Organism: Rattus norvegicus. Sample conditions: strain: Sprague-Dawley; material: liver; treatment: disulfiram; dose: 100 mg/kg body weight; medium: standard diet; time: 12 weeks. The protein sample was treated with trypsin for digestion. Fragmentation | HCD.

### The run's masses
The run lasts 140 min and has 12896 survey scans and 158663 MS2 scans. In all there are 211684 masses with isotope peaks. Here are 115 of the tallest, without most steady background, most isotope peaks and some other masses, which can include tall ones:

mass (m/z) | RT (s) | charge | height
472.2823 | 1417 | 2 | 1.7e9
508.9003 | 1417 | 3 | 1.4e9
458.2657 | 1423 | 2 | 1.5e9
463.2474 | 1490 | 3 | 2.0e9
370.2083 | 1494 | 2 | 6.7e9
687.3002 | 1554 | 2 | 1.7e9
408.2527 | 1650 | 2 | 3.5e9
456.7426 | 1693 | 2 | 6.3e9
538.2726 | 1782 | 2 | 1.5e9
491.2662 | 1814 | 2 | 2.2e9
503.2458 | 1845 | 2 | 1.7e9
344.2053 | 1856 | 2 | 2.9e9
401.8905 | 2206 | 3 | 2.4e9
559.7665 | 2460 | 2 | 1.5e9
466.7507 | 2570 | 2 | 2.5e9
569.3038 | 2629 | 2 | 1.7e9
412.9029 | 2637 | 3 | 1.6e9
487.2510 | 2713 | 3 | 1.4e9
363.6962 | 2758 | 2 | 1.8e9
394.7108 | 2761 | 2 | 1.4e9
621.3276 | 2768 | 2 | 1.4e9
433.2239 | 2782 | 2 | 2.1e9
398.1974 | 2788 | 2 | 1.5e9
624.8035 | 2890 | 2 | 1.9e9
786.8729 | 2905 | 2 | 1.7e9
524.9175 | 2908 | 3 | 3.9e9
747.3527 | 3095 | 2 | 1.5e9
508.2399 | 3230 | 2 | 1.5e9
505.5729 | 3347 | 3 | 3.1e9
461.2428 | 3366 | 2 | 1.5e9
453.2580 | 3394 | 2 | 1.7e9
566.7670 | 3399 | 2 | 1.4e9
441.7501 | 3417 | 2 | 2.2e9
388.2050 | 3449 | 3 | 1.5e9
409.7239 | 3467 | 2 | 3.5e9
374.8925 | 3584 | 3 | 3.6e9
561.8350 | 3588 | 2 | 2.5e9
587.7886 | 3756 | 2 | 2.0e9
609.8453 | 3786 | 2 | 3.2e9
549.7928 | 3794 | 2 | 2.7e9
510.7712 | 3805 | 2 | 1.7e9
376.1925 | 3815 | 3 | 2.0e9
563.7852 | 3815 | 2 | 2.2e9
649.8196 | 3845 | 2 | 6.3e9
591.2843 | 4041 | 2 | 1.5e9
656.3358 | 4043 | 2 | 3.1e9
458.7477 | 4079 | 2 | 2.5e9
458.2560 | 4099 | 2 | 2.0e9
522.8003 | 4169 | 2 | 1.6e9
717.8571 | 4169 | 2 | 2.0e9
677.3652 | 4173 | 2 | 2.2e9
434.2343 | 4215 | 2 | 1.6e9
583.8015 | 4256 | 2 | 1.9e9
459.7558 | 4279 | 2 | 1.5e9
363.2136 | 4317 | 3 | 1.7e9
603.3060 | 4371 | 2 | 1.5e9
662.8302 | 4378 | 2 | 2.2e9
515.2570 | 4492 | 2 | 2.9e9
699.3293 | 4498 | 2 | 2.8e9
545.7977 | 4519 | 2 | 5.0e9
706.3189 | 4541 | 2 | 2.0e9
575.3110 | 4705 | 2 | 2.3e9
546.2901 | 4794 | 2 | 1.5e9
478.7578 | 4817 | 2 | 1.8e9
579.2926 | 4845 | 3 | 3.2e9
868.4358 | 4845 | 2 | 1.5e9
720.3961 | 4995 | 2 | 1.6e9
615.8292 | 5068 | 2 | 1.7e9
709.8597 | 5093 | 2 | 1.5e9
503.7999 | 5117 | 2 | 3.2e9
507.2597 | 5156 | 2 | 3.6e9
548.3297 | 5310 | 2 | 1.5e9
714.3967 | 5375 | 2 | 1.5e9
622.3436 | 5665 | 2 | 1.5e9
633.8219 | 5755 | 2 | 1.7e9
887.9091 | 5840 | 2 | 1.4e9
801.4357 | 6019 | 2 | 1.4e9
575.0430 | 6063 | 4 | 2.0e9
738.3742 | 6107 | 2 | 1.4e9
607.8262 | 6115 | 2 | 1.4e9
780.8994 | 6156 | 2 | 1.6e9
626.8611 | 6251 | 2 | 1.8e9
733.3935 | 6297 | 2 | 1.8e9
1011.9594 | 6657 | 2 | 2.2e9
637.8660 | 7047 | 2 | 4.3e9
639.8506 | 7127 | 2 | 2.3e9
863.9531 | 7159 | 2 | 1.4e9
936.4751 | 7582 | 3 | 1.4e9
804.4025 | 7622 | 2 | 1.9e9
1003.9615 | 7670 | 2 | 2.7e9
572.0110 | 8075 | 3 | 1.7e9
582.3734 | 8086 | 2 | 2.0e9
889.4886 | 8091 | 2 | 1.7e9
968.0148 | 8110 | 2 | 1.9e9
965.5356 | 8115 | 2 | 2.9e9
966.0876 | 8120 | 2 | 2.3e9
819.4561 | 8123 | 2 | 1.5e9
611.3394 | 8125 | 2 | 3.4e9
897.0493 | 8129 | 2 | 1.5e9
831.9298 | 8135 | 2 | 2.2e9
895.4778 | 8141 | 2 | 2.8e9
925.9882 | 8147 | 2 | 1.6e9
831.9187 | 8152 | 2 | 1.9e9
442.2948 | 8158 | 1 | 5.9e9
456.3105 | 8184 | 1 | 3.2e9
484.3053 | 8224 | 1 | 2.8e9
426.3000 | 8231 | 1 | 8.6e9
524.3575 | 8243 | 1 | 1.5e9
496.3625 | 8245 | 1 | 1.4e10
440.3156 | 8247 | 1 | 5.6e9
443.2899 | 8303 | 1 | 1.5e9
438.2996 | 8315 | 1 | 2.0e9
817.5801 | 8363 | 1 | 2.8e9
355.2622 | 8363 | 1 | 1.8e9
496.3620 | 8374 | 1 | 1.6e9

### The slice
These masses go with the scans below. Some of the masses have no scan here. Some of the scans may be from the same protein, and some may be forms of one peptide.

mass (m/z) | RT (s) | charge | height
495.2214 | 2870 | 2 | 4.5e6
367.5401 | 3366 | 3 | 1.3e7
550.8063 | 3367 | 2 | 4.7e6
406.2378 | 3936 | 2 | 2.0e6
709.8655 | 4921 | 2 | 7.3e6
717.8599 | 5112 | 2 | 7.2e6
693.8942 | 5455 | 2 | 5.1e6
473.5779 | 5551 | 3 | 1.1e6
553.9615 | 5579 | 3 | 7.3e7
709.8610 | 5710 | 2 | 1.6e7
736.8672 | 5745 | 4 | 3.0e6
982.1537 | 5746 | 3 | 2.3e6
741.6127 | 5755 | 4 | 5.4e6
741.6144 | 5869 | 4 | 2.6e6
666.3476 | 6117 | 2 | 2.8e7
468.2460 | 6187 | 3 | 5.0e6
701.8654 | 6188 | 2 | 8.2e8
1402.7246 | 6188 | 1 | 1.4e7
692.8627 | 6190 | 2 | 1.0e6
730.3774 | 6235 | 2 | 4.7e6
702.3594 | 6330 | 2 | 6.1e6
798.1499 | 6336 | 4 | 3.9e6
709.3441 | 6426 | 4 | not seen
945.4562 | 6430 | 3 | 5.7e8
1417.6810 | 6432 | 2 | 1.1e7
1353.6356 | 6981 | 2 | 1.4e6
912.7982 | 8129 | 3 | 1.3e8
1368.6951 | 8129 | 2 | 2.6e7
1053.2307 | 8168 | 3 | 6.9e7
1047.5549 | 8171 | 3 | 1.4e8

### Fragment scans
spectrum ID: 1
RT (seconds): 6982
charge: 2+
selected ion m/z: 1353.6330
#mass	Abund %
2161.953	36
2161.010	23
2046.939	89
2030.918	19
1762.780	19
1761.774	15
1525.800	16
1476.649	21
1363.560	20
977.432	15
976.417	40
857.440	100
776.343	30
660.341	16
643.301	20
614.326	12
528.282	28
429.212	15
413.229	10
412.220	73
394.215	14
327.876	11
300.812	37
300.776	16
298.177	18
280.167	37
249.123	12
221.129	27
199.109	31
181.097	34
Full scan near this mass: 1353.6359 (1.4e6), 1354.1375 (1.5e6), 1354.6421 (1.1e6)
Best candidate: TFPTVNPSTGEVIC(+57.02)QVAEGNKEDVD
Certainty: 90%
Also possible: none found
Annotation:
2046.939  y19
412.220  int PTVN
976.417  y9
280.167  int PTV-H2O
181.097  int PT-H2O
199.109  int PT
776.343  y7
528.282  b5-H2O
221.129  a2
2161.010  y20
1476.649  y13
1363.560  y12
643.301  b6-NH3
1762.780  y16 isotope
298.177  int PTV
660.341  b6
429.212  b4-H2O
1761.774  y16
249.123  b2

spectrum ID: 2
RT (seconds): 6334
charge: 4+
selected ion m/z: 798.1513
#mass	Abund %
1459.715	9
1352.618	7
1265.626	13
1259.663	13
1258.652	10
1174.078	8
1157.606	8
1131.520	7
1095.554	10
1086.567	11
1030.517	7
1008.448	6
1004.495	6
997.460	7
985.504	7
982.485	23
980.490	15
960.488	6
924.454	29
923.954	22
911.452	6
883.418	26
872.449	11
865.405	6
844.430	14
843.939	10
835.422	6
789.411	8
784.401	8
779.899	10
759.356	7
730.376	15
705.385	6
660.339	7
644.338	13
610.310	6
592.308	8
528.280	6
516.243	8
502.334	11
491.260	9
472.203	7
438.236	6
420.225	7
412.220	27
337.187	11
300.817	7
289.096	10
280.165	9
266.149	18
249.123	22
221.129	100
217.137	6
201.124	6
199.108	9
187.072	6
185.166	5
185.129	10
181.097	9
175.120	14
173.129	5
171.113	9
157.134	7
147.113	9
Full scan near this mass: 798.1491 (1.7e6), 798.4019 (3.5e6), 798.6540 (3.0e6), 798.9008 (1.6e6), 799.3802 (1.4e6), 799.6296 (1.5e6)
Best candidate: TFPTVNPSTGEVIC(+57.02)QVAEGNKEDVDK(+57.02)AVK
Certainty: 35%
Also possible: none found
Annotation:
221.129  a2
924.454  y16^2 isotope
412.220  int PTVN
923.954  y16^2
249.123  b2
980.490  y17^2
730.376  y13^2
844.430  b8
1259.663  y11
1265.626  y23^2
502.334  y4
779.899  y14^2
843.939  y15^2
1459.715  y13
147.113  y1
660.339  b6
1131.520  b11
472.203  int PSTGE
960.488  y8
835.422  y15-NH3^2
528.280  b5-H2O

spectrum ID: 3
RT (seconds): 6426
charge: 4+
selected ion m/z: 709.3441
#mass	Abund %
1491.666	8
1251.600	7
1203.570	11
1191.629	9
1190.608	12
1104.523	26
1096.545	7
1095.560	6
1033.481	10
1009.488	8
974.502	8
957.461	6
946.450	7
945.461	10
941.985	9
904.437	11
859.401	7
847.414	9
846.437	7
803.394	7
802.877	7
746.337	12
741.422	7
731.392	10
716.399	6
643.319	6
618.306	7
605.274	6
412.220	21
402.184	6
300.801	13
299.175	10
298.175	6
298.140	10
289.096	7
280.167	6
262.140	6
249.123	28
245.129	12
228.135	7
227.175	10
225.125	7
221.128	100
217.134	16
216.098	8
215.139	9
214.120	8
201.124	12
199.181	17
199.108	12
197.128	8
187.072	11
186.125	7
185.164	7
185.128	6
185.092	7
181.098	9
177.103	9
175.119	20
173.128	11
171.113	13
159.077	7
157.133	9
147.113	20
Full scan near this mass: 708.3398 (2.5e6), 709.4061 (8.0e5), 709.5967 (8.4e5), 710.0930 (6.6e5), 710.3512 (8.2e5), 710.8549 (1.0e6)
Compared with scan 1, this peptide measures about 128.10 Da heavier. Recurring here: scan 1's b2. Shifted by that mass: that scan's y7 to 904.437 (y8 here), y9 to 1104.523 (y10 here), y12 to 1491.666 (y13 here).
Best candidate: TFPTVNPSTGEVIC(+57.02)QVAEGNKEDVDK
Certainty: 99%
Also possible: none found
Annotation:
221.128  a2
249.123  b2
1104.523  y10
412.220  int PTVN
147.113  y1
245.129  y6^3
746.337  y13^2
904.437  y8
1203.570  y11
1033.481  y9
945.461  b9
847.414  y7
1491.666  y13
802.877  y14^2
643.319  b6-NH3
262.140  y2
298.175  int PTV
605.274  y5
280.167  int PTV-H2O

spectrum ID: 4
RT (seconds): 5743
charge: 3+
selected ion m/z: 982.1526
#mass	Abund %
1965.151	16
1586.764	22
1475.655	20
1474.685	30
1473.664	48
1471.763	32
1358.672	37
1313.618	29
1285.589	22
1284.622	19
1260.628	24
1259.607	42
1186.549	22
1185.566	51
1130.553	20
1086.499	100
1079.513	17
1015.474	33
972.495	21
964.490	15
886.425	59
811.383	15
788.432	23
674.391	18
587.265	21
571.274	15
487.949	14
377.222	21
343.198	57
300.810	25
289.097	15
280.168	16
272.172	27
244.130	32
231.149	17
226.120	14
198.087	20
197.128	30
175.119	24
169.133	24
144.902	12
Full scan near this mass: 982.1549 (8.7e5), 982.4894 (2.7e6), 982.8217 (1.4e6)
Best candidate: KTFPTVNPSTGEVIC(+57.02)QVAEGNKEDVD(-18.01)K
Certainty: 90%
Also possible: none found
Annotation:
1086.499  y10
886.425  y8
343.198  y3
1185.566  y11
1473.664  y13
1259.607  b12
1358.672  b13
1015.474  y9
244.130  y2
1471.763  b14
1313.618  y12
788.432  b7
1586.764  y14
587.265  y5
377.222  b3
1284.622  y24^2
674.391  b6
289.097  int C(+57.02)Q
811.383  y7-H2O
571.274  int PSTGEV
226.120  y2-H2O

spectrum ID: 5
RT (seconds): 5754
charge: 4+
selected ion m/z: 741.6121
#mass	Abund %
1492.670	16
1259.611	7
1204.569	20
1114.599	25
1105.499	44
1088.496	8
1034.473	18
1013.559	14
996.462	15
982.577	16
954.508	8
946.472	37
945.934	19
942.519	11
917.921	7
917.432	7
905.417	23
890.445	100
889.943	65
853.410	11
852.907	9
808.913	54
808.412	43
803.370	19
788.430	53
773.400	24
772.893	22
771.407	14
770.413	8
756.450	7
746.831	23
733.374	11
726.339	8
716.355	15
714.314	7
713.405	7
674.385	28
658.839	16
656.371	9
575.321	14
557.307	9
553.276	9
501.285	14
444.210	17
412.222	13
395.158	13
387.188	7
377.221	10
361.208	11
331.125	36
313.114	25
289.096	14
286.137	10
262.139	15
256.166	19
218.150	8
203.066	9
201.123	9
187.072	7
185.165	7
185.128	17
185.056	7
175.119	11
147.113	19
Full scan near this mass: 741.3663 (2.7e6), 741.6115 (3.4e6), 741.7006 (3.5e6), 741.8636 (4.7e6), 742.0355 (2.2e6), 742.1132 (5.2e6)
Relative to scan 4, this peptide measures about 18.98 Da heavier. The peaks in common include scan 4's b3, b6, b7 and b12. Shifted by that mass: scan 4's y8 to 905.417, y9 to 1034.473, y10 to 1105.499, y11 to 1204.569, y13 to 1492.670.
Best candidate: KTFPTVNPSTGEVIC(+57.02)QVAEGN(+0.98)KEDVDK
Certainty: 95%
Also possible: none found
Annotation:
788.430  b7
1105.499  y10
674.385  b6
746.831  y13^2
905.417  y8
1204.569  y11
147.113  y1
803.370  y14^2
945.934  y17^2
1034.473  y9
444.210  y8-H2O^2
1492.670  y13
262.139  y2
996.462  y18^2
716.355  y6-NH3
575.321  b5
771.407  b7-NH3
412.222  int PTVN
853.410  y15^2 isotope
733.374  y6
361.208  y3
377.221  b3
286.137  int PST
557.307  b5-H2O
852.907  y15^2
656.371  b6-H2O
770.413  b7-H2O
1088.496  y20^2
954.508  b9-H2O
1259.611  b12
387.188  int TGEV
917.432  y16^2

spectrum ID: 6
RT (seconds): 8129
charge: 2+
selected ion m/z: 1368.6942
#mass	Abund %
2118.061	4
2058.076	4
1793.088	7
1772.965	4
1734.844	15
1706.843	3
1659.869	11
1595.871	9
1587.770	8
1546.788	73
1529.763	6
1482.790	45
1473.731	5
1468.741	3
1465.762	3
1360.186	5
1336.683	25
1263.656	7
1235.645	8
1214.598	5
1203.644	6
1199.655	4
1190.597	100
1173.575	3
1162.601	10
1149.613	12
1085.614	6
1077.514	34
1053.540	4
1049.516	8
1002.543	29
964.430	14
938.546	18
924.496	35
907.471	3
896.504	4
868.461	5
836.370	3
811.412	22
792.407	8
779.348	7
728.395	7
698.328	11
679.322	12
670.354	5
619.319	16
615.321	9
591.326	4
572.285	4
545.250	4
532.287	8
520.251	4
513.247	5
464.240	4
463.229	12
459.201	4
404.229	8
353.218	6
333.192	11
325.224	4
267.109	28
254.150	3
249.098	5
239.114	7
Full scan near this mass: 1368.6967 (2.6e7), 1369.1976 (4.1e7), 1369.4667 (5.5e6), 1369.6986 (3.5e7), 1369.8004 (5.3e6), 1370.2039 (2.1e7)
Best candidate: HEPVGVC(+57.02)GQIIPWNFPLLM(+15.99)QAWK
Certainty: 99%
Also possible: none found
Annotation:
1190.597  b11
1546.788  y12
1482.790  y12-CH4SO
1077.514  b10
1002.543  y8
267.109  b2
938.546  y8-CH4SO
619.319  b6
1734.844  b15
964.430  b9
679.322  y5
1149.613  y9
463.229  b4
333.192  y2
1659.869  y13
1162.601  a11
1595.871  y13-CH4SO
615.321  y5-CH4SO
1587.770  b14
1235.645  y21^2
1049.516  a10
792.407  y6
532.287  y4
404.229  y3
779.348  b7
1263.656  y10
239.114  a2
1203.644  y21-CH4SO^2
1085.614  y9-CH4SO
353.218  int PVGV
1529.763  y12-NH3
249.098  b2-H2O
513.247  int PVGVC(+57.02)
670.354  int PLLM(+15.99)QA
1360.186  prec-NH3^2
1473.731  b13
2118.061  y17
2058.076  b18
520.251  b5
591.326  a6
459.201  int C(+57.02)GQI
1199.655  y10-CH4SO
1772.965  y14
545.250  int PWNF
1706.843  a15
1173.575  b11-NH3
836.370  b8
254.150  int PVG

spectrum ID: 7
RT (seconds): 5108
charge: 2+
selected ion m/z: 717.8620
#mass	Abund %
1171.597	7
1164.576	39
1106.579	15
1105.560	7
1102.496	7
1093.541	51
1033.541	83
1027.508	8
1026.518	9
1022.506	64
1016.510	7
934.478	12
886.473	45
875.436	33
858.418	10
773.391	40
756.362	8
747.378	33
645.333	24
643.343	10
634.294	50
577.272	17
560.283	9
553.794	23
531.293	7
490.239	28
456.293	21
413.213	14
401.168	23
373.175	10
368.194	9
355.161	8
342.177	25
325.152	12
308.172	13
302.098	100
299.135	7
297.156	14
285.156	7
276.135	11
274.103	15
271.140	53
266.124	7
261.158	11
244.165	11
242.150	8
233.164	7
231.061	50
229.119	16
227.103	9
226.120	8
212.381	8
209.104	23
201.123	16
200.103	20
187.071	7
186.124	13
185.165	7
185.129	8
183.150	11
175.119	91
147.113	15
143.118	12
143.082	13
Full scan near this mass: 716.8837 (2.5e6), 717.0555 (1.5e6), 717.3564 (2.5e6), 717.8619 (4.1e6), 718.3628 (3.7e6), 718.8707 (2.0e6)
Best candidate: AAQAAFQLGSPW(+31.99)R
Certainty: 90%
Also possible: none found
Annotation:
175.119  y1
1022.506  y8
271.140  b3
1093.541  y9
634.294  y5
1164.576  y10
875.436  y7
747.378  y6
490.239  y3
342.177  b4
200.103  int AQ
577.272  y4
413.213  b5
143.082  b2
325.152  b4-NH3
276.135  int FQ
858.418  y7-NH3
560.283  b6
242.150  int QL

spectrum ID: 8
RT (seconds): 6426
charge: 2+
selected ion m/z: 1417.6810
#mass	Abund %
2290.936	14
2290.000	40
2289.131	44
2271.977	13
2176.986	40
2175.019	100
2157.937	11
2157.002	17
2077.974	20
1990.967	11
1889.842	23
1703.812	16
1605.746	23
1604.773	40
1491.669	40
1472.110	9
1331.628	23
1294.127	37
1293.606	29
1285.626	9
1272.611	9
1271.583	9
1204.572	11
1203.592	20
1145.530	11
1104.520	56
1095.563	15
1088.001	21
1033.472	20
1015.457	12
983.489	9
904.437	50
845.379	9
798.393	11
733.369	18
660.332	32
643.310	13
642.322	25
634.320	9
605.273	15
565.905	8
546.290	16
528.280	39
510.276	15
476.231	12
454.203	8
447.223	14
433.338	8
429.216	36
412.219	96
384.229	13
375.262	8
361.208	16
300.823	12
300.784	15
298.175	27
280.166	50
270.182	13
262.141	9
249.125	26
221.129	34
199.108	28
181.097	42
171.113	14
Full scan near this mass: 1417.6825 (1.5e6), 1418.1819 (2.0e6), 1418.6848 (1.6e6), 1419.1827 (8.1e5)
The same neutral mass as scan 3, in a different charge state and at about the same time. Recurring here: that scan's b2, y2, y5, y8, y9, y10, y11 and y13.
Best candidate: TFPTVNPSTGEVIC(+57.02)QVAEGNKEDVDK
Certainty: 99%
Also possible: none found
Annotation:
2175.019  y20
412.219  int PTVN
1104.520  y10
904.437  y8
280.166  int PTV-H2O
181.097  int PT-H2O
1604.773  y14
1491.669  y13
528.280  b5-H2O
429.216  b4-H2O
221.129  a2
660.332  b6
1293.606  y24^2
199.108  int PT
298.175  int PTV
249.125  b2
642.322  b6-H2O
1331.628  y12
1088.001  y20^2
1033.472  y9
1203.592  y11
2077.974  y19
733.369  y6
2157.002  y20-H2O
361.208  y3
1703.812  y15
546.290  b5
605.273  y5
447.223  b4
171.113  int VA
643.310  b6-NH3
1015.457  y9-H2O
476.231  y4
1990.967  y18
262.141  y2

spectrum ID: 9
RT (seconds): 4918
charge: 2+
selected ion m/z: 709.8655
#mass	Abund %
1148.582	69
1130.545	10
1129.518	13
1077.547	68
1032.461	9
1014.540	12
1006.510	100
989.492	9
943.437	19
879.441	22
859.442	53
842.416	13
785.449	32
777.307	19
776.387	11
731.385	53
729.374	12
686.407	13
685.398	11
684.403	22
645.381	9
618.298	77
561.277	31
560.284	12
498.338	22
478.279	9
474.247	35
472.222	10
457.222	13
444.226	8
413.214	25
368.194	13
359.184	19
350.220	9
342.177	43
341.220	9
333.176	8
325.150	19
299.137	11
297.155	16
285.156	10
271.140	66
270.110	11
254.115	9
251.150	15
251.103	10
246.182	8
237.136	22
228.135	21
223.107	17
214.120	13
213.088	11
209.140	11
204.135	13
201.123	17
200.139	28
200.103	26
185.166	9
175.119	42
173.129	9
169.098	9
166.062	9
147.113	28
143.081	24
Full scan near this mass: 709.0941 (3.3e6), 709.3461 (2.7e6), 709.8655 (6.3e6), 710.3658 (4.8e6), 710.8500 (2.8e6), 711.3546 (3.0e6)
Compared with scan 7, the neutral mass is about 15.99 Da lighter. Shared peaks include scan 7's b2, b3, b4, b5, b6 and y1. Moved by the same mass: that scan's y3 to 474.247, y4 to 561.277, y5 to 618.298, y6 to 731.385, y7 to 859.442.
Best candidate: AAQAAFQLGSPW(+15.99)R
Certainty: 55%
Also possible: AAQAAFQLGSP(+15.99)WR (20%)
Annotation (top candidate):
1006.510  y8
618.298  y5
1148.582  y10
1077.547  y9
271.140  b3
859.442  y7
731.385  y6
342.177  b4
175.119  y1
474.247  y3
561.277  y4
200.103  int AQ
413.214  b5
143.081  b2
359.184  y2-H2O
325.150  b4-NH3
457.222  y3-NH3
842.416  y7-NH3
560.284  b6
989.492  y8-NH3
254.115  b3-NH3

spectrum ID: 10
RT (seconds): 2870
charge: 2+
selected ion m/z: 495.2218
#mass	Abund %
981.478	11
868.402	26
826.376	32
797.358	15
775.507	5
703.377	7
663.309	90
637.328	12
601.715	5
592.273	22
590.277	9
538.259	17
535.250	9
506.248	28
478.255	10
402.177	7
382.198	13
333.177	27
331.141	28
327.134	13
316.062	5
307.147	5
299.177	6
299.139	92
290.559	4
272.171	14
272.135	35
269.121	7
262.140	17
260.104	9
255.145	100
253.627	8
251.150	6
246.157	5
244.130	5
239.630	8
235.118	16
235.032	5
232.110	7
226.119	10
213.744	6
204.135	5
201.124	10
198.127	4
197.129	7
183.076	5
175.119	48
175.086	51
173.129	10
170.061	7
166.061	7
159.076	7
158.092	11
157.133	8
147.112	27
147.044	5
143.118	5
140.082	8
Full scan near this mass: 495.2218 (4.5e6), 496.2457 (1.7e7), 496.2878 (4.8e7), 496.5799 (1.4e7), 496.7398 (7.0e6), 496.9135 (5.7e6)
Best candidate: YYAGW(+15.99)ADK
Certainty: 90%
Also possible: none found
Annotation:
299.139  a2
663.309  y6
826.376  y7
331.141  int AGW(+15.99)
147.112  y1
333.177  y3
592.273  y5
262.140  y2
327.134  b2
535.250  y4
402.177  int AGW(+15.99)A
244.130  y2-H2O

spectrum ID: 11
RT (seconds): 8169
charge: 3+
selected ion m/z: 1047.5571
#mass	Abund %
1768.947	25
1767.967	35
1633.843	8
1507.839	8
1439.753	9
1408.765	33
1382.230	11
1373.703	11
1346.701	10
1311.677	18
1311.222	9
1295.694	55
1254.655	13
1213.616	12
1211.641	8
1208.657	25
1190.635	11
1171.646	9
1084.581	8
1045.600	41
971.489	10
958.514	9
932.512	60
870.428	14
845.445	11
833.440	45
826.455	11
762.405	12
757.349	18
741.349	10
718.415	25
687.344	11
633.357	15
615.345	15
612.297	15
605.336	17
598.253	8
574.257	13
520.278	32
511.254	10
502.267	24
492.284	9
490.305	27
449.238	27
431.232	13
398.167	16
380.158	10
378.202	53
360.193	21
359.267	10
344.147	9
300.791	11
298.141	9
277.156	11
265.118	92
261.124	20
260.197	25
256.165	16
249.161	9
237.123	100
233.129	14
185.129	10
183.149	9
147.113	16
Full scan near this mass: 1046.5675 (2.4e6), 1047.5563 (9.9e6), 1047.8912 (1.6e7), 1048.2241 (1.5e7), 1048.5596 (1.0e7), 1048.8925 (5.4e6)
Best candidate: TYLAALETLDN(-17.03)GKPYVISYLVDLDMVLK
Certainty: 70%
Also possible: none found
Annotation:
237.123  a2
265.118  b2
932.512  y8
1295.694  y11
378.202  b3
833.440  y7
1045.600  y9
1767.967  y15
1408.765  y12
520.278  b5
490.305  y4
449.238  b4
260.197  y2
718.415  y6
1208.657  y10
502.267  b5-H2O
360.193  b3-H2O
261.124  int PY
605.336  y5
398.167  int DN(-17.03)GK
147.113  y1
256.165  int LAA
633.357  b6
615.345  b6-H2O
233.129  int PY-CO
431.232  b4-H2O
1254.655  y22^2
762.405  b7
1190.635  y10-H2O
687.344  b13^2
277.156  int YL
1382.230  y25^2
1373.703  b13
845.445  b8-H2O
185.129  int LA
359.267  y3
1346.701  y24^2
958.514  b9-H2O
492.284  a5
249.161  int YL-CO
344.147  int DLD
1507.839  y13

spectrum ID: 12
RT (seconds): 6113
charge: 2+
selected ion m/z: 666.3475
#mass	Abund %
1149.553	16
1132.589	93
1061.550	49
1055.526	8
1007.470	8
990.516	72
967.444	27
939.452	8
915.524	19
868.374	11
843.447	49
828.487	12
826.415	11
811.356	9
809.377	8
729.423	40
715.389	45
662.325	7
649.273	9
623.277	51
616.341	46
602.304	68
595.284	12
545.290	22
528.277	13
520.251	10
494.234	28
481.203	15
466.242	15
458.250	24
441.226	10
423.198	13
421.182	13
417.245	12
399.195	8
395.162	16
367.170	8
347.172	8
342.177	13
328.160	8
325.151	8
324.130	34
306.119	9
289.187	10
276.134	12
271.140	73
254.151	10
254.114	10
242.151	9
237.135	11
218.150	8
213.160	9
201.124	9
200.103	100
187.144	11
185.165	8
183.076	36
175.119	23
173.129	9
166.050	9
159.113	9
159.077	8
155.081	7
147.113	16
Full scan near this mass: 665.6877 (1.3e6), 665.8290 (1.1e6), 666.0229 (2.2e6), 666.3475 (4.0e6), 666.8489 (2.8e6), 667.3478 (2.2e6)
Against scan 7, the neutral mass is about 103.03 Da lighter. Recurring here: scan 7's y1. Moved by the same mass: scan 7's y9 to 990.516 (y8 here), y10 to 1061.550 (y9 here).
Best candidate: AQAAFQLGSPWR
Certainty: 99%
Also possible: none found
Annotation:
200.103  b2
1132.589  y10
271.140  b3
990.516  y8
602.304  y5
843.447  y7
1061.550  y9
715.389  y6
183.076  b2-NH3
458.250  y3
175.119  y1
342.177  b4
276.134  int FQ
826.415  y7-NH3
254.114  b3-NH3
441.226  y3-NH3
242.151  int QL
347.172  int AFQ
325.151  b4-NH3

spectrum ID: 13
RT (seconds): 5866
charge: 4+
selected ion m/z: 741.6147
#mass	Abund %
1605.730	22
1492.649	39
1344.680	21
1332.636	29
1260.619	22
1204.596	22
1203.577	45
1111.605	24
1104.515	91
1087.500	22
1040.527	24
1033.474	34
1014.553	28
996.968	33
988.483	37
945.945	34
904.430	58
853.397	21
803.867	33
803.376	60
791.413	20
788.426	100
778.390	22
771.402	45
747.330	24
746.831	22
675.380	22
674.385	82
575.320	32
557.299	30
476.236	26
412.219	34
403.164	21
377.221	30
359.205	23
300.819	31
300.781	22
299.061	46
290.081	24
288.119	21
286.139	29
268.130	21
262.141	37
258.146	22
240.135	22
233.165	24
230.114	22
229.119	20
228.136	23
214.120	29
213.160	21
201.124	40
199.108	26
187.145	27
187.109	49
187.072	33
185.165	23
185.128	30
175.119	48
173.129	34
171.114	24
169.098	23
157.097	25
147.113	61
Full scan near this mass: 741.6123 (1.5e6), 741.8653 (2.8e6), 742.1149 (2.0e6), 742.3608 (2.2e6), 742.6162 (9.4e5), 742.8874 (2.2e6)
The same precursor as scan 5, but 2 min later. A modification may sit on another residue here, which would move the fragments between the two sites. The peaks in common include that scan's b6, b7, y1, y2, y13, y13^2, y14^2 and y17^2.
Best candidate: KTFPTVNPSTGEVIC(+57.02)Q(+0.98)VAEGNKEDVDK
Certainty: 99%
Also possible: none found
Annotation:
788.426  b7
1104.515  y10
674.385  b6
147.113  y1
803.376  y14^2
904.430  y8
771.402  b7-NH3
1203.577  y11
201.124  int TV
1492.649  y13
988.483  prec^3
262.141  y2
173.129  int TV-CO
412.219  int PTVN
1033.474  y9
945.945  y17^2
187.072  int GE
575.320  b5
557.299  b5-H2O
377.221  b3
214.120  int VN
286.139  int PST
1332.636  y12
199.108  int PT
476.236  y4
747.330  y13^2 isotope
171.114  int VA
290.081  int C(+57.02)Q(+0.98)
359.205  b3-H2O
185.165  int VI-CO
258.146  int KE
746.831  y13^2
1087.500  y10-NH3
240.135  int KE-H2O
1605.730  y14
213.160  int VI
268.130  int PST-H2O
403.164  int IC(+57.02)Q(+0.98)
288.119  int TGE
229.119  int EV

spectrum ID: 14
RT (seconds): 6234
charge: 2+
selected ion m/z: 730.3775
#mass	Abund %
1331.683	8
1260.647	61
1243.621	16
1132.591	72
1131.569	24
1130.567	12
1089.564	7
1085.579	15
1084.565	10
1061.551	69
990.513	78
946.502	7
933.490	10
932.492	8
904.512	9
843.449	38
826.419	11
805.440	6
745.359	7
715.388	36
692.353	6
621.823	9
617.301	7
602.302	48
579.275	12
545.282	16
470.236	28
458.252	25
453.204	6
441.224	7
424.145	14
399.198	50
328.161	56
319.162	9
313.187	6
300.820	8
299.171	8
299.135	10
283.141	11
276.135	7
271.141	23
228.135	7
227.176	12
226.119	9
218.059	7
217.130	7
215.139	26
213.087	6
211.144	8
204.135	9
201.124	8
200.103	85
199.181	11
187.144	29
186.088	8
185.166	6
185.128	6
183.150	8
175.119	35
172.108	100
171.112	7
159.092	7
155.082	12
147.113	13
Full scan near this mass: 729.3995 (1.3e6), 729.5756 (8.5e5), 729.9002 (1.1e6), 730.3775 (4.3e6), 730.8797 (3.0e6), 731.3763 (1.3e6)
Compared with scan 12, this peptide measures about 128.06 Da heavier. The peaks in common include scan 12's y1, y3, y5, y6, y7, y8, y9 and y10. Moved by the same mass: that scan's b2 to 328.161 (b3 here), b3 to 399.198 (b4 here), b4 to 470.236 (b5 here).
Best candidate: (+57.02)-AAQAAFQLGSPWR
Certainty: 90%
Also possible: none found
Annotation:
172.108  a2
200.103  b2
990.513  y8
1132.591  y10
1061.551  y9
1260.647  y11
328.161  b3
399.198  b4
602.302  y5
843.449  y7
715.388  y6
175.119  y1
470.236  b5
458.252  y3
271.141  int AQA
545.282  y4
1243.621  y11-NH3
826.419  y7-NH3
621.823  y11-H2O^2
1331.683  y12
299.171  int QLG
159.092  Imm-W
617.301  b6
276.135  int FQ
171.112  int LG
441.224  y3-NH3
745.359  b7
453.204  b5-NH3

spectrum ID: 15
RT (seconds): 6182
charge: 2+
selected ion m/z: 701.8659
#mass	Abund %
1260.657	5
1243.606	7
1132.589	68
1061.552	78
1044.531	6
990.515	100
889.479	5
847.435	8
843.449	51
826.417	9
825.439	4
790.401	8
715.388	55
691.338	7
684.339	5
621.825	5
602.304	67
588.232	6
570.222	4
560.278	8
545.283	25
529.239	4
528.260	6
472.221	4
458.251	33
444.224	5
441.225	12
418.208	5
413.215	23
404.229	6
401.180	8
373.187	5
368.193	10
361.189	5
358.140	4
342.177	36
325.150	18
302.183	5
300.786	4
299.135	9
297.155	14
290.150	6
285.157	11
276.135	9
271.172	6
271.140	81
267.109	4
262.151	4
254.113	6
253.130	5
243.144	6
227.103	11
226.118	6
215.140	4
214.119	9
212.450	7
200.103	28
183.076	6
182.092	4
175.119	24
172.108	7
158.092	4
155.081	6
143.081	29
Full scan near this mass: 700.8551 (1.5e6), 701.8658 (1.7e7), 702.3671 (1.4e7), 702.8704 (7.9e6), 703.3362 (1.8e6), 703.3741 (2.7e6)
Against scan 14, the neutral mass is about 57.02 Da lighter. Shared peaks include that scan's y4, y5, y6, y7, y8, y9, y10 and y11. Moved by the same mass: scan 14's b2 to 143.081, b3 to 271.140, b4 to 342.177, b5 to 413.215, b6 to 560.278.
Best candidate: AAQAAFQLGSPWR
Certainty: 99%
Also possible: none found
Annotation:
990.515  y8
271.140  b3
1061.552  y9
1132.589  y10
602.304  y5
715.388  y6
843.449  y7
342.177  b4
458.251  y3
143.081  b2
200.103  int AQ
545.283  y4
175.119  y1
413.215  b5
325.150  b4-NH3
441.225  y3-NH3
276.135  int FQ
826.417  y7-NH3
560.278  b6
172.108  int AQ-CO
243.144  a3
1044.531  y9-NH3
290.150  int AAF
254.113  b3-NH3
528.260  y4-NH3
253.130  b3-H2O
621.825  y11-H2O^2
1260.657  y11
418.208  int QAAF
158.092  y1-NH3
825.439  y7-H2O

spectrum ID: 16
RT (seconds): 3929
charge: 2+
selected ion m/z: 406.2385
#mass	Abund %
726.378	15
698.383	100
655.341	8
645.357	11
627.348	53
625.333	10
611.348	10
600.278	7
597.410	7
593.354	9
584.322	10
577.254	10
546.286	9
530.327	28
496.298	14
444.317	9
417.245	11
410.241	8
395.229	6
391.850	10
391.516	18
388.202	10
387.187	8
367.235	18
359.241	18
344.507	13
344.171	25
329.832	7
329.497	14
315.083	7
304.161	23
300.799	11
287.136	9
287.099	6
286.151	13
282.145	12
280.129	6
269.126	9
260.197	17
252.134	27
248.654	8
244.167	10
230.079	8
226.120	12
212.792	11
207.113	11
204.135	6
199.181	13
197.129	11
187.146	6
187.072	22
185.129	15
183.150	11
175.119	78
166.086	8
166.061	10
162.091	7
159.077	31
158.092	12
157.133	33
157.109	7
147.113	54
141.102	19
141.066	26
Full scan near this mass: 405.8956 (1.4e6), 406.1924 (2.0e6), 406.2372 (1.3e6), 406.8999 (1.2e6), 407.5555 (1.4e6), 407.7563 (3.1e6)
Best candidate: LAD(-18.01)LIER
Certainty: 90%
Also possible: none found
Annotation:
698.383  y6
175.119  y1
627.348  y5
157.133  a2
530.327  y4
304.161  y2
367.235  a4
185.129  b2
286.151  y2-H2O
282.145  b3
158.092  y1-NH3
417.245  y3
287.136  y2-NH3
157.109  y1-H2O
395.229  b4

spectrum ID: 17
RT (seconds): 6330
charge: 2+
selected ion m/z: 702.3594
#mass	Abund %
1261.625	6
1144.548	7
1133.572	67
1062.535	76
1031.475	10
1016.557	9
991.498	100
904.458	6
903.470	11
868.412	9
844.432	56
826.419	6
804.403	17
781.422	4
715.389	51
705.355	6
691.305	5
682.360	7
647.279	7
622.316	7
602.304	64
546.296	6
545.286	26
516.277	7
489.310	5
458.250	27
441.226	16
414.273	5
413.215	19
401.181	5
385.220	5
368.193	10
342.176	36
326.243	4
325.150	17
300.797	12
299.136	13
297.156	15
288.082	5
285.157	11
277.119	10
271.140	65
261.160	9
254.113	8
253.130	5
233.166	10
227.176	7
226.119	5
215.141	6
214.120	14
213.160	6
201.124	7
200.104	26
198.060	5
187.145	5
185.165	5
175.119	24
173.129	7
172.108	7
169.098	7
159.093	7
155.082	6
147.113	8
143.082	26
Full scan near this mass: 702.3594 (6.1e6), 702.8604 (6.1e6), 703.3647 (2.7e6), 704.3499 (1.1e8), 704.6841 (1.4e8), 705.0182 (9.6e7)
Relative to scan 15, the neutral mass is about 0.99 Da heavier. Shared peaks include that scan's b3, b4, b5, y1, y3, y4, y5 and y6. Moved by the same mass: scan 15's y7 to 844.432, y8 to 991.498, y9 to 1062.535, y10 to 1133.572, y11 to 1261.625.
Best candidate: AAQAAFQ(+0.98)LGSPWR
Certainty: 99%
Also possible: none found
Annotation:
991.498  y8
1062.535  y9
1133.572  y10
271.140  b3
602.304  y5
844.432  y7
715.389  y6
342.176  b4
458.250  y3
143.082  b2
545.286  y4
200.104  int AQ
175.119  y1
413.215  b5
325.150  b4-NH3
441.226  y3-NH3
277.119  int FQ(+0.98)
254.113  b3-NH3
622.316  y11-H2O^2
172.108  int AQ-CO
159.093  Imm-W
1261.625  y11
826.419  y7-H2O
253.130  b3-H2O
385.220  a5

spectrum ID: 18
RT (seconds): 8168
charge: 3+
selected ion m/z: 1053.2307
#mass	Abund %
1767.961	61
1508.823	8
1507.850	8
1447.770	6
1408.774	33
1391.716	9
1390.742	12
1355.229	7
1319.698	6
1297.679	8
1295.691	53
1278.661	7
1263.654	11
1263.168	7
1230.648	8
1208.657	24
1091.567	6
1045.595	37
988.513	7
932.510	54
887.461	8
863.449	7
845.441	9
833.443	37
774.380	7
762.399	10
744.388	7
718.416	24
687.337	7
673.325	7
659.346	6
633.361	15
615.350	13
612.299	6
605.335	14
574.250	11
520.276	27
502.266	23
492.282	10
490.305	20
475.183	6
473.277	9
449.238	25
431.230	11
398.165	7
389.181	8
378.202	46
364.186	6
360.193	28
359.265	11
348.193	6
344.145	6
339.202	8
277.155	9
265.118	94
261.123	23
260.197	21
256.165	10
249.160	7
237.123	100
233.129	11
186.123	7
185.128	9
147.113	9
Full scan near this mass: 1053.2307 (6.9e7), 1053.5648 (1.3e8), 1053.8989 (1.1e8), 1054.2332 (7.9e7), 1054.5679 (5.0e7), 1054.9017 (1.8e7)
Best candidate: TYLAALETLDNGKPYVISYLVDLDMVLK
Certainty: 99%
Also possible: none found
Annotation:
237.123  a2
265.118  b2
1767.961  y15
932.510  y8
1295.691  y11
378.202  b3
833.443  y7
1045.595  y9
1408.774  y12
360.193  b3-H2O
520.276  b5
449.238  b4
718.416  y6
1208.657  y10
261.123  int PY
502.266  b5-H2O
260.197  y2
490.305  y4
633.361  b6
605.335  y5
615.350  b6-H2O
359.265  y3
233.129  int PY-CO
431.230  b4-H2O
256.165  int LAA
492.282  a5
762.399  b7
147.113  y1
185.128  int LA
845.441  b8-H2O
277.155  int YL
473.277  y4-NH3
1507.850  y13
186.123  int GK
744.388  b14^2
1278.661  y11-NH3
249.160  int YL-CO
1263.168  y22^2
1355.229  y24^2
863.449  b8
344.145  int DLD
1091.567  b10
348.193  int YLA
1319.698  y23^2
364.186  int ISY
475.183  int DLDM

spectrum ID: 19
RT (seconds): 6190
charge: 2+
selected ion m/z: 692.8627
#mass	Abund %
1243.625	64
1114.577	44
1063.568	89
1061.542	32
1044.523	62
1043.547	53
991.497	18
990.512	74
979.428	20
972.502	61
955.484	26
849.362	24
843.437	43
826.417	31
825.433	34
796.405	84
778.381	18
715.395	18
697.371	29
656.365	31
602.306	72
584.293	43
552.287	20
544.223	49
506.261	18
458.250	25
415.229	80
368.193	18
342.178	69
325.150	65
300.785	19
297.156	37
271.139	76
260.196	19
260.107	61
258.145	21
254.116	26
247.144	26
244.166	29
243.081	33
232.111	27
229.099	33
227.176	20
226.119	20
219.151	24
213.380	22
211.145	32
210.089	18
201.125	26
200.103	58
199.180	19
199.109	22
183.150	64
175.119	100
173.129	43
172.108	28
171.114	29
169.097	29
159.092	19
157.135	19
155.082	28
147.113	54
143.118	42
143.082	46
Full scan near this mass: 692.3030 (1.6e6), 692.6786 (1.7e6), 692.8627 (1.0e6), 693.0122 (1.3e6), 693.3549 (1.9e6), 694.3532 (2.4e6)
Best candidate: no confident match

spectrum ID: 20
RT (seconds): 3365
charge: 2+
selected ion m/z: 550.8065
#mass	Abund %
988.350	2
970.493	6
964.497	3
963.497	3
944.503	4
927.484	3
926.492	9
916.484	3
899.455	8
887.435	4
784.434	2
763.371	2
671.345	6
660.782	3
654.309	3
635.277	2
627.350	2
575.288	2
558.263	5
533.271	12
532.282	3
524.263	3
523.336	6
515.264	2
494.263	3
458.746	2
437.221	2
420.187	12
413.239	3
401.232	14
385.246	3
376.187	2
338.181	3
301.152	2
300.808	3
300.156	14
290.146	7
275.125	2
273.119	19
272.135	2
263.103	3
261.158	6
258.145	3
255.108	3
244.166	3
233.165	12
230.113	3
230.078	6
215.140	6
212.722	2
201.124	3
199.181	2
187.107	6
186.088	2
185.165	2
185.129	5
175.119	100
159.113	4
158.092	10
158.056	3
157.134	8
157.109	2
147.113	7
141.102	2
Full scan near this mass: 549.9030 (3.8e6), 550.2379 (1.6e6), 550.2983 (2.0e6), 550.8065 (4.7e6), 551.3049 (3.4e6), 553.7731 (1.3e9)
Compared with scan 16, the neutral mass is about 289.14 Da heavier. Recurring here: scan 16's b2 and y1. Moved by the same mass: that scan's y5 to 916.484 (y7 here).
Best candidate: LADLIERDR
Certainty: 99%
Also possible: none found
Annotation:
175.119  y1
273.119  y2-NH3
300.156  b3
401.232  y6^2
158.092  y1-NH3
926.492  b8
157.134  a2
899.455  y7-NH3
290.146  y2
970.493  y8-NH3
671.345  y5-NH3
185.129  b2
558.263  y4-NH3
413.239  b4
494.263  y8^2
916.484  y7
385.246  a4
458.746  y7^2
575.288  y4
157.109  y1-H2O
784.434  y6-NH3
272.135  y2-H2O

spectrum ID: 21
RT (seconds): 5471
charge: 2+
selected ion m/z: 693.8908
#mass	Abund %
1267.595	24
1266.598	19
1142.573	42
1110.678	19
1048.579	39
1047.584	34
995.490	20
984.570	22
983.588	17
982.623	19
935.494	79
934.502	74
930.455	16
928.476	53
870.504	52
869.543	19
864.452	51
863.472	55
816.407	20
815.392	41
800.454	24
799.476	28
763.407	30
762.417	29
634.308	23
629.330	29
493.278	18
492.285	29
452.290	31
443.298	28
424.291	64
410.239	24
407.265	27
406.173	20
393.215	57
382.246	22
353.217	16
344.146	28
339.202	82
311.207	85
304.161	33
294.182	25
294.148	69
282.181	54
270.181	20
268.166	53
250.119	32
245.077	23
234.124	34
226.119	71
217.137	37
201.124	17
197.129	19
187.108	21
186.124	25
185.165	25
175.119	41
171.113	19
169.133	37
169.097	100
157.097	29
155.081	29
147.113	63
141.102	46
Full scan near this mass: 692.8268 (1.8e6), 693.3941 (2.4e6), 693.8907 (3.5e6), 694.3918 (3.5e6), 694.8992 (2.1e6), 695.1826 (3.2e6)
Best candidate: LGPALATGNVVVM(+15.99)K via the M+1 peak
Certainty: 55%
Also possible: LGPALATGN(+0.98)VVVM(+15.99)K (30%)
Annotation (top candidate):
311.207  a4
339.202  b4
934.502  y9
226.119  int GPA
294.148  y2
424.291  a5
147.113  y1
393.215  y3
863.472  y8
282.181  int PAL
268.166  b3
870.504  y9-CH4SO
1048.579  y10 isotope
1047.584  y10
452.290  b5
492.285  y4
762.417  y7
171.113  b2
983.588  y10-CH4SO
353.217  int PALA

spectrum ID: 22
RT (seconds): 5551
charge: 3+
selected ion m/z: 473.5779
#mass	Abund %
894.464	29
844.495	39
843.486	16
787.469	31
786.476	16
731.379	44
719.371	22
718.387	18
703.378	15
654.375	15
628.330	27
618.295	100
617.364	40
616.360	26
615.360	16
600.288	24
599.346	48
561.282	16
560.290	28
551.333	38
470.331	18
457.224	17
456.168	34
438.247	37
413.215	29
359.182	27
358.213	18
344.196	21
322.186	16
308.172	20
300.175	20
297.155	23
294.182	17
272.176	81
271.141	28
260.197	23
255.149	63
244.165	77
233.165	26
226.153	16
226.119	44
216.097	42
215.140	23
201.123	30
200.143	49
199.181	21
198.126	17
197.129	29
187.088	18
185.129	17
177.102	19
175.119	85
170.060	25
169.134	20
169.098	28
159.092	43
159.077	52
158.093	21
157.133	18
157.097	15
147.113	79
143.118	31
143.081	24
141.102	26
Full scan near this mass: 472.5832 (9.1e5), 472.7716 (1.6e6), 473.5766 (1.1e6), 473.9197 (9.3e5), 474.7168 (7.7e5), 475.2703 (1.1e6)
Compared with scan 15, the neutral mass is about 15.99 Da heavier. Recurring here: that scan's b2, b3, b5, b6 and y1. Moved by the same mass: that scan's y4 to 561.282, y5 to 618.295, y6 to 731.379.
Best candidate: AAQAAFQLGSPW(+15.99)R
Certainty: 55%
Also possible: AAQAAFQLGSP(+15.99)WR (15%)
Annotation (top candidate):
618.295  y5
175.119  y1
731.379  y6
159.092  Imm-W
413.215  b5
271.141  b3
560.290  b6
359.182  y2-H2O
143.081  b2
600.288  y5-H2O
158.093  y1-NH3
457.224  y3-NH3
561.282  y4

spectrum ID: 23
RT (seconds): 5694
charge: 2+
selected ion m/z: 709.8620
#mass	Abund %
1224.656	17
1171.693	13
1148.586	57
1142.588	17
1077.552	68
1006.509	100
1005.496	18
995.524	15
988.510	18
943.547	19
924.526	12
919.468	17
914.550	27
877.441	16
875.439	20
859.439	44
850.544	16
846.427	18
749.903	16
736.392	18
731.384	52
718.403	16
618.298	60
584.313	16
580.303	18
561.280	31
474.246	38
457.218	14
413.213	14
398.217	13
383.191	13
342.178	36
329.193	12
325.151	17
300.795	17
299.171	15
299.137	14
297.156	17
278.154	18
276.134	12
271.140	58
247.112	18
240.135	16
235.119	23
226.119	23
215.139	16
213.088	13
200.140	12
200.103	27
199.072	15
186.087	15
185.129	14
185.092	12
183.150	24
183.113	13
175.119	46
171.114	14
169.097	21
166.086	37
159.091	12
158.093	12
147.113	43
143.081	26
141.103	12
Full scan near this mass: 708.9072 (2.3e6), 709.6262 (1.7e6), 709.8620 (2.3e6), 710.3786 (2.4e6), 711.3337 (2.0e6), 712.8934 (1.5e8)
Against scan 15, this peptide measures about 15.99 Da heavier. The peaks in common include that scan's b2, b3, b4, b5 and y1. Moved by the same mass: scan 15's y3 to 474.246, y4 to 561.280, y5 to 618.298, y6 to 731.384, y7 to 859.439.
Best candidate: AAQAAFQLGSPW(+15.99)R
Certainty: 55%
Also possible: AAQAAFQLGSP(+15.99)WR (20%)
Annotation (top candidate):
1006.509  y8
1077.552  y9
618.298  y5
271.140  b3
1148.586  y10
731.384  y6
175.119  y1
859.439  y7
474.246  y3
342.178  b4
561.280  y4
200.103  int AQ
143.081  b2
988.510  y8-H2O
325.151  b4-NH3
299.171  int QLG
171.114  int LG
413.213  b5
457.218  y3-NH3
185.092  int SP
158.093  y1-NH3
159.091  Imm-W
276.134  int FQ

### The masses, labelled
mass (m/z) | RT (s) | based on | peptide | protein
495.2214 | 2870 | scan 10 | YYAGW(+15.99)ADK | Aldh2 (or a close relative)
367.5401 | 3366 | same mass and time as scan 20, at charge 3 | LADLIERDR | Aldh2 (or a close relative)
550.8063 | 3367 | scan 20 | LADLIERDR | Aldh2 (or a close relative)
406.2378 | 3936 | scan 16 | LAD(-18.01)LIER | Aldh2 (or a close relative)
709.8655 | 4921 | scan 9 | AAQAAFQLGSPW(+15.99)R (uncertain) | Aldh2, if the peptide is right
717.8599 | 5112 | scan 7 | AAQAAFQLGSPW(+31.99)R | Aldh2
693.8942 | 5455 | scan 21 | LGPALATGNVVVM(+15.99)K via the M+1 peak (uncertain) | Aldh2
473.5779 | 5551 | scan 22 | AAQAAFQLGSPW(+15.99)R (uncertain) | Aldh2, if the peptide is right
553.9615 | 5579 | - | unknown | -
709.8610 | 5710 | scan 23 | AAQAAFQLGSPW(+15.99)R (uncertain) | Aldh2, if the peptide is right
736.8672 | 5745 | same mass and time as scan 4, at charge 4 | KTFPTVNPSTGEVIC(+57.02)QVAEGNKEDVD(-18.01)K | Aldh2
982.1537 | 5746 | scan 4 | KTFPTVNPSTGEVIC(+57.02)QVAEGNKEDVD(-18.01)K | Aldh2
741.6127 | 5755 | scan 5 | KTFPTVNPSTGEVIC(+57.02)QVAEGN(+0.98)KEDVDK | Aldh2
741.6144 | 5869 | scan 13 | KTFPTVNPSTGEVIC(+57.02)Q(+0.98)VAEGNKEDVDK | Aldh2
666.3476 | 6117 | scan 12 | AQAAFQLGSPWR | Aldh2
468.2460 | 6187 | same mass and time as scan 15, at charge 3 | AAQAAFQLGSPWR | Aldh2
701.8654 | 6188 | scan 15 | AAQAAFQLGSPWR | Aldh2
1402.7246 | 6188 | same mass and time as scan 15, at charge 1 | AAQAAFQLGSPWR | Aldh2
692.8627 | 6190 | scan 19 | unknown | -
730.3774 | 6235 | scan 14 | (+57.02)-AAQAAFQLGSPWR | Aldh2
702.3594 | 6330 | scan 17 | AAQAAFQ(+0.98)LGSPWR | Aldh2
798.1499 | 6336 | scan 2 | TFPTVNPSTGEVIC(+57.02)QVAEGNKEDVDK(+57.02)AVK (only a guess) | Aldh2, if the peptide is right
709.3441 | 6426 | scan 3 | TFPTVNPSTGEVIC(+57.02)QVAEGNKEDVDK | Aldh2
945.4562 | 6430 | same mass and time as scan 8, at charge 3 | TFPTVNPSTGEVIC(+57.02)QVAEGNKEDVDK | Aldh2
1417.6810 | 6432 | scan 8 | TFPTVNPSTGEVIC(+57.02)QVAEGNKEDVDK | Aldh2
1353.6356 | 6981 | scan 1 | TFPTVNPSTGEVIC(+57.02)QVAEGNKEDVD | Aldh2
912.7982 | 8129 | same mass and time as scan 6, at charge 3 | HEPVGVC(+57.02)GQIIPWNFPLLM(+15.99)QAWK | Aldh2
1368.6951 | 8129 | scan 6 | HEPVGVC(+57.02)GQIIPWNFPLLM(+15.99)QAWK | Aldh2
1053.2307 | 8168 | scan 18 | TYLAALETLDNGKPYVISYLVDLDMVLK | Aldh2
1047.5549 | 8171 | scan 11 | TYLAALETLDN(-17.03)GKPYVISYLVDLDMVLK (uncertain) | Aldh2, if the peptide is right

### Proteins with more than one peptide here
- Scans 1, 3, 4, 5, 6, 7, 8, 10, 12, 13, 14, 15, 16, 17, 18, 20 and 21: 11 peptides of Aldehyde dehydrogenase, mitochondrial (Aldh2, P11884). These scans cover residues 54-80, 84-96, 110-146, 150-157 and 175-211 of its 519 residues. 3 of the peptides could also come from a close relative. Scans 2, 9, 11, 22 and 23 may belong here too.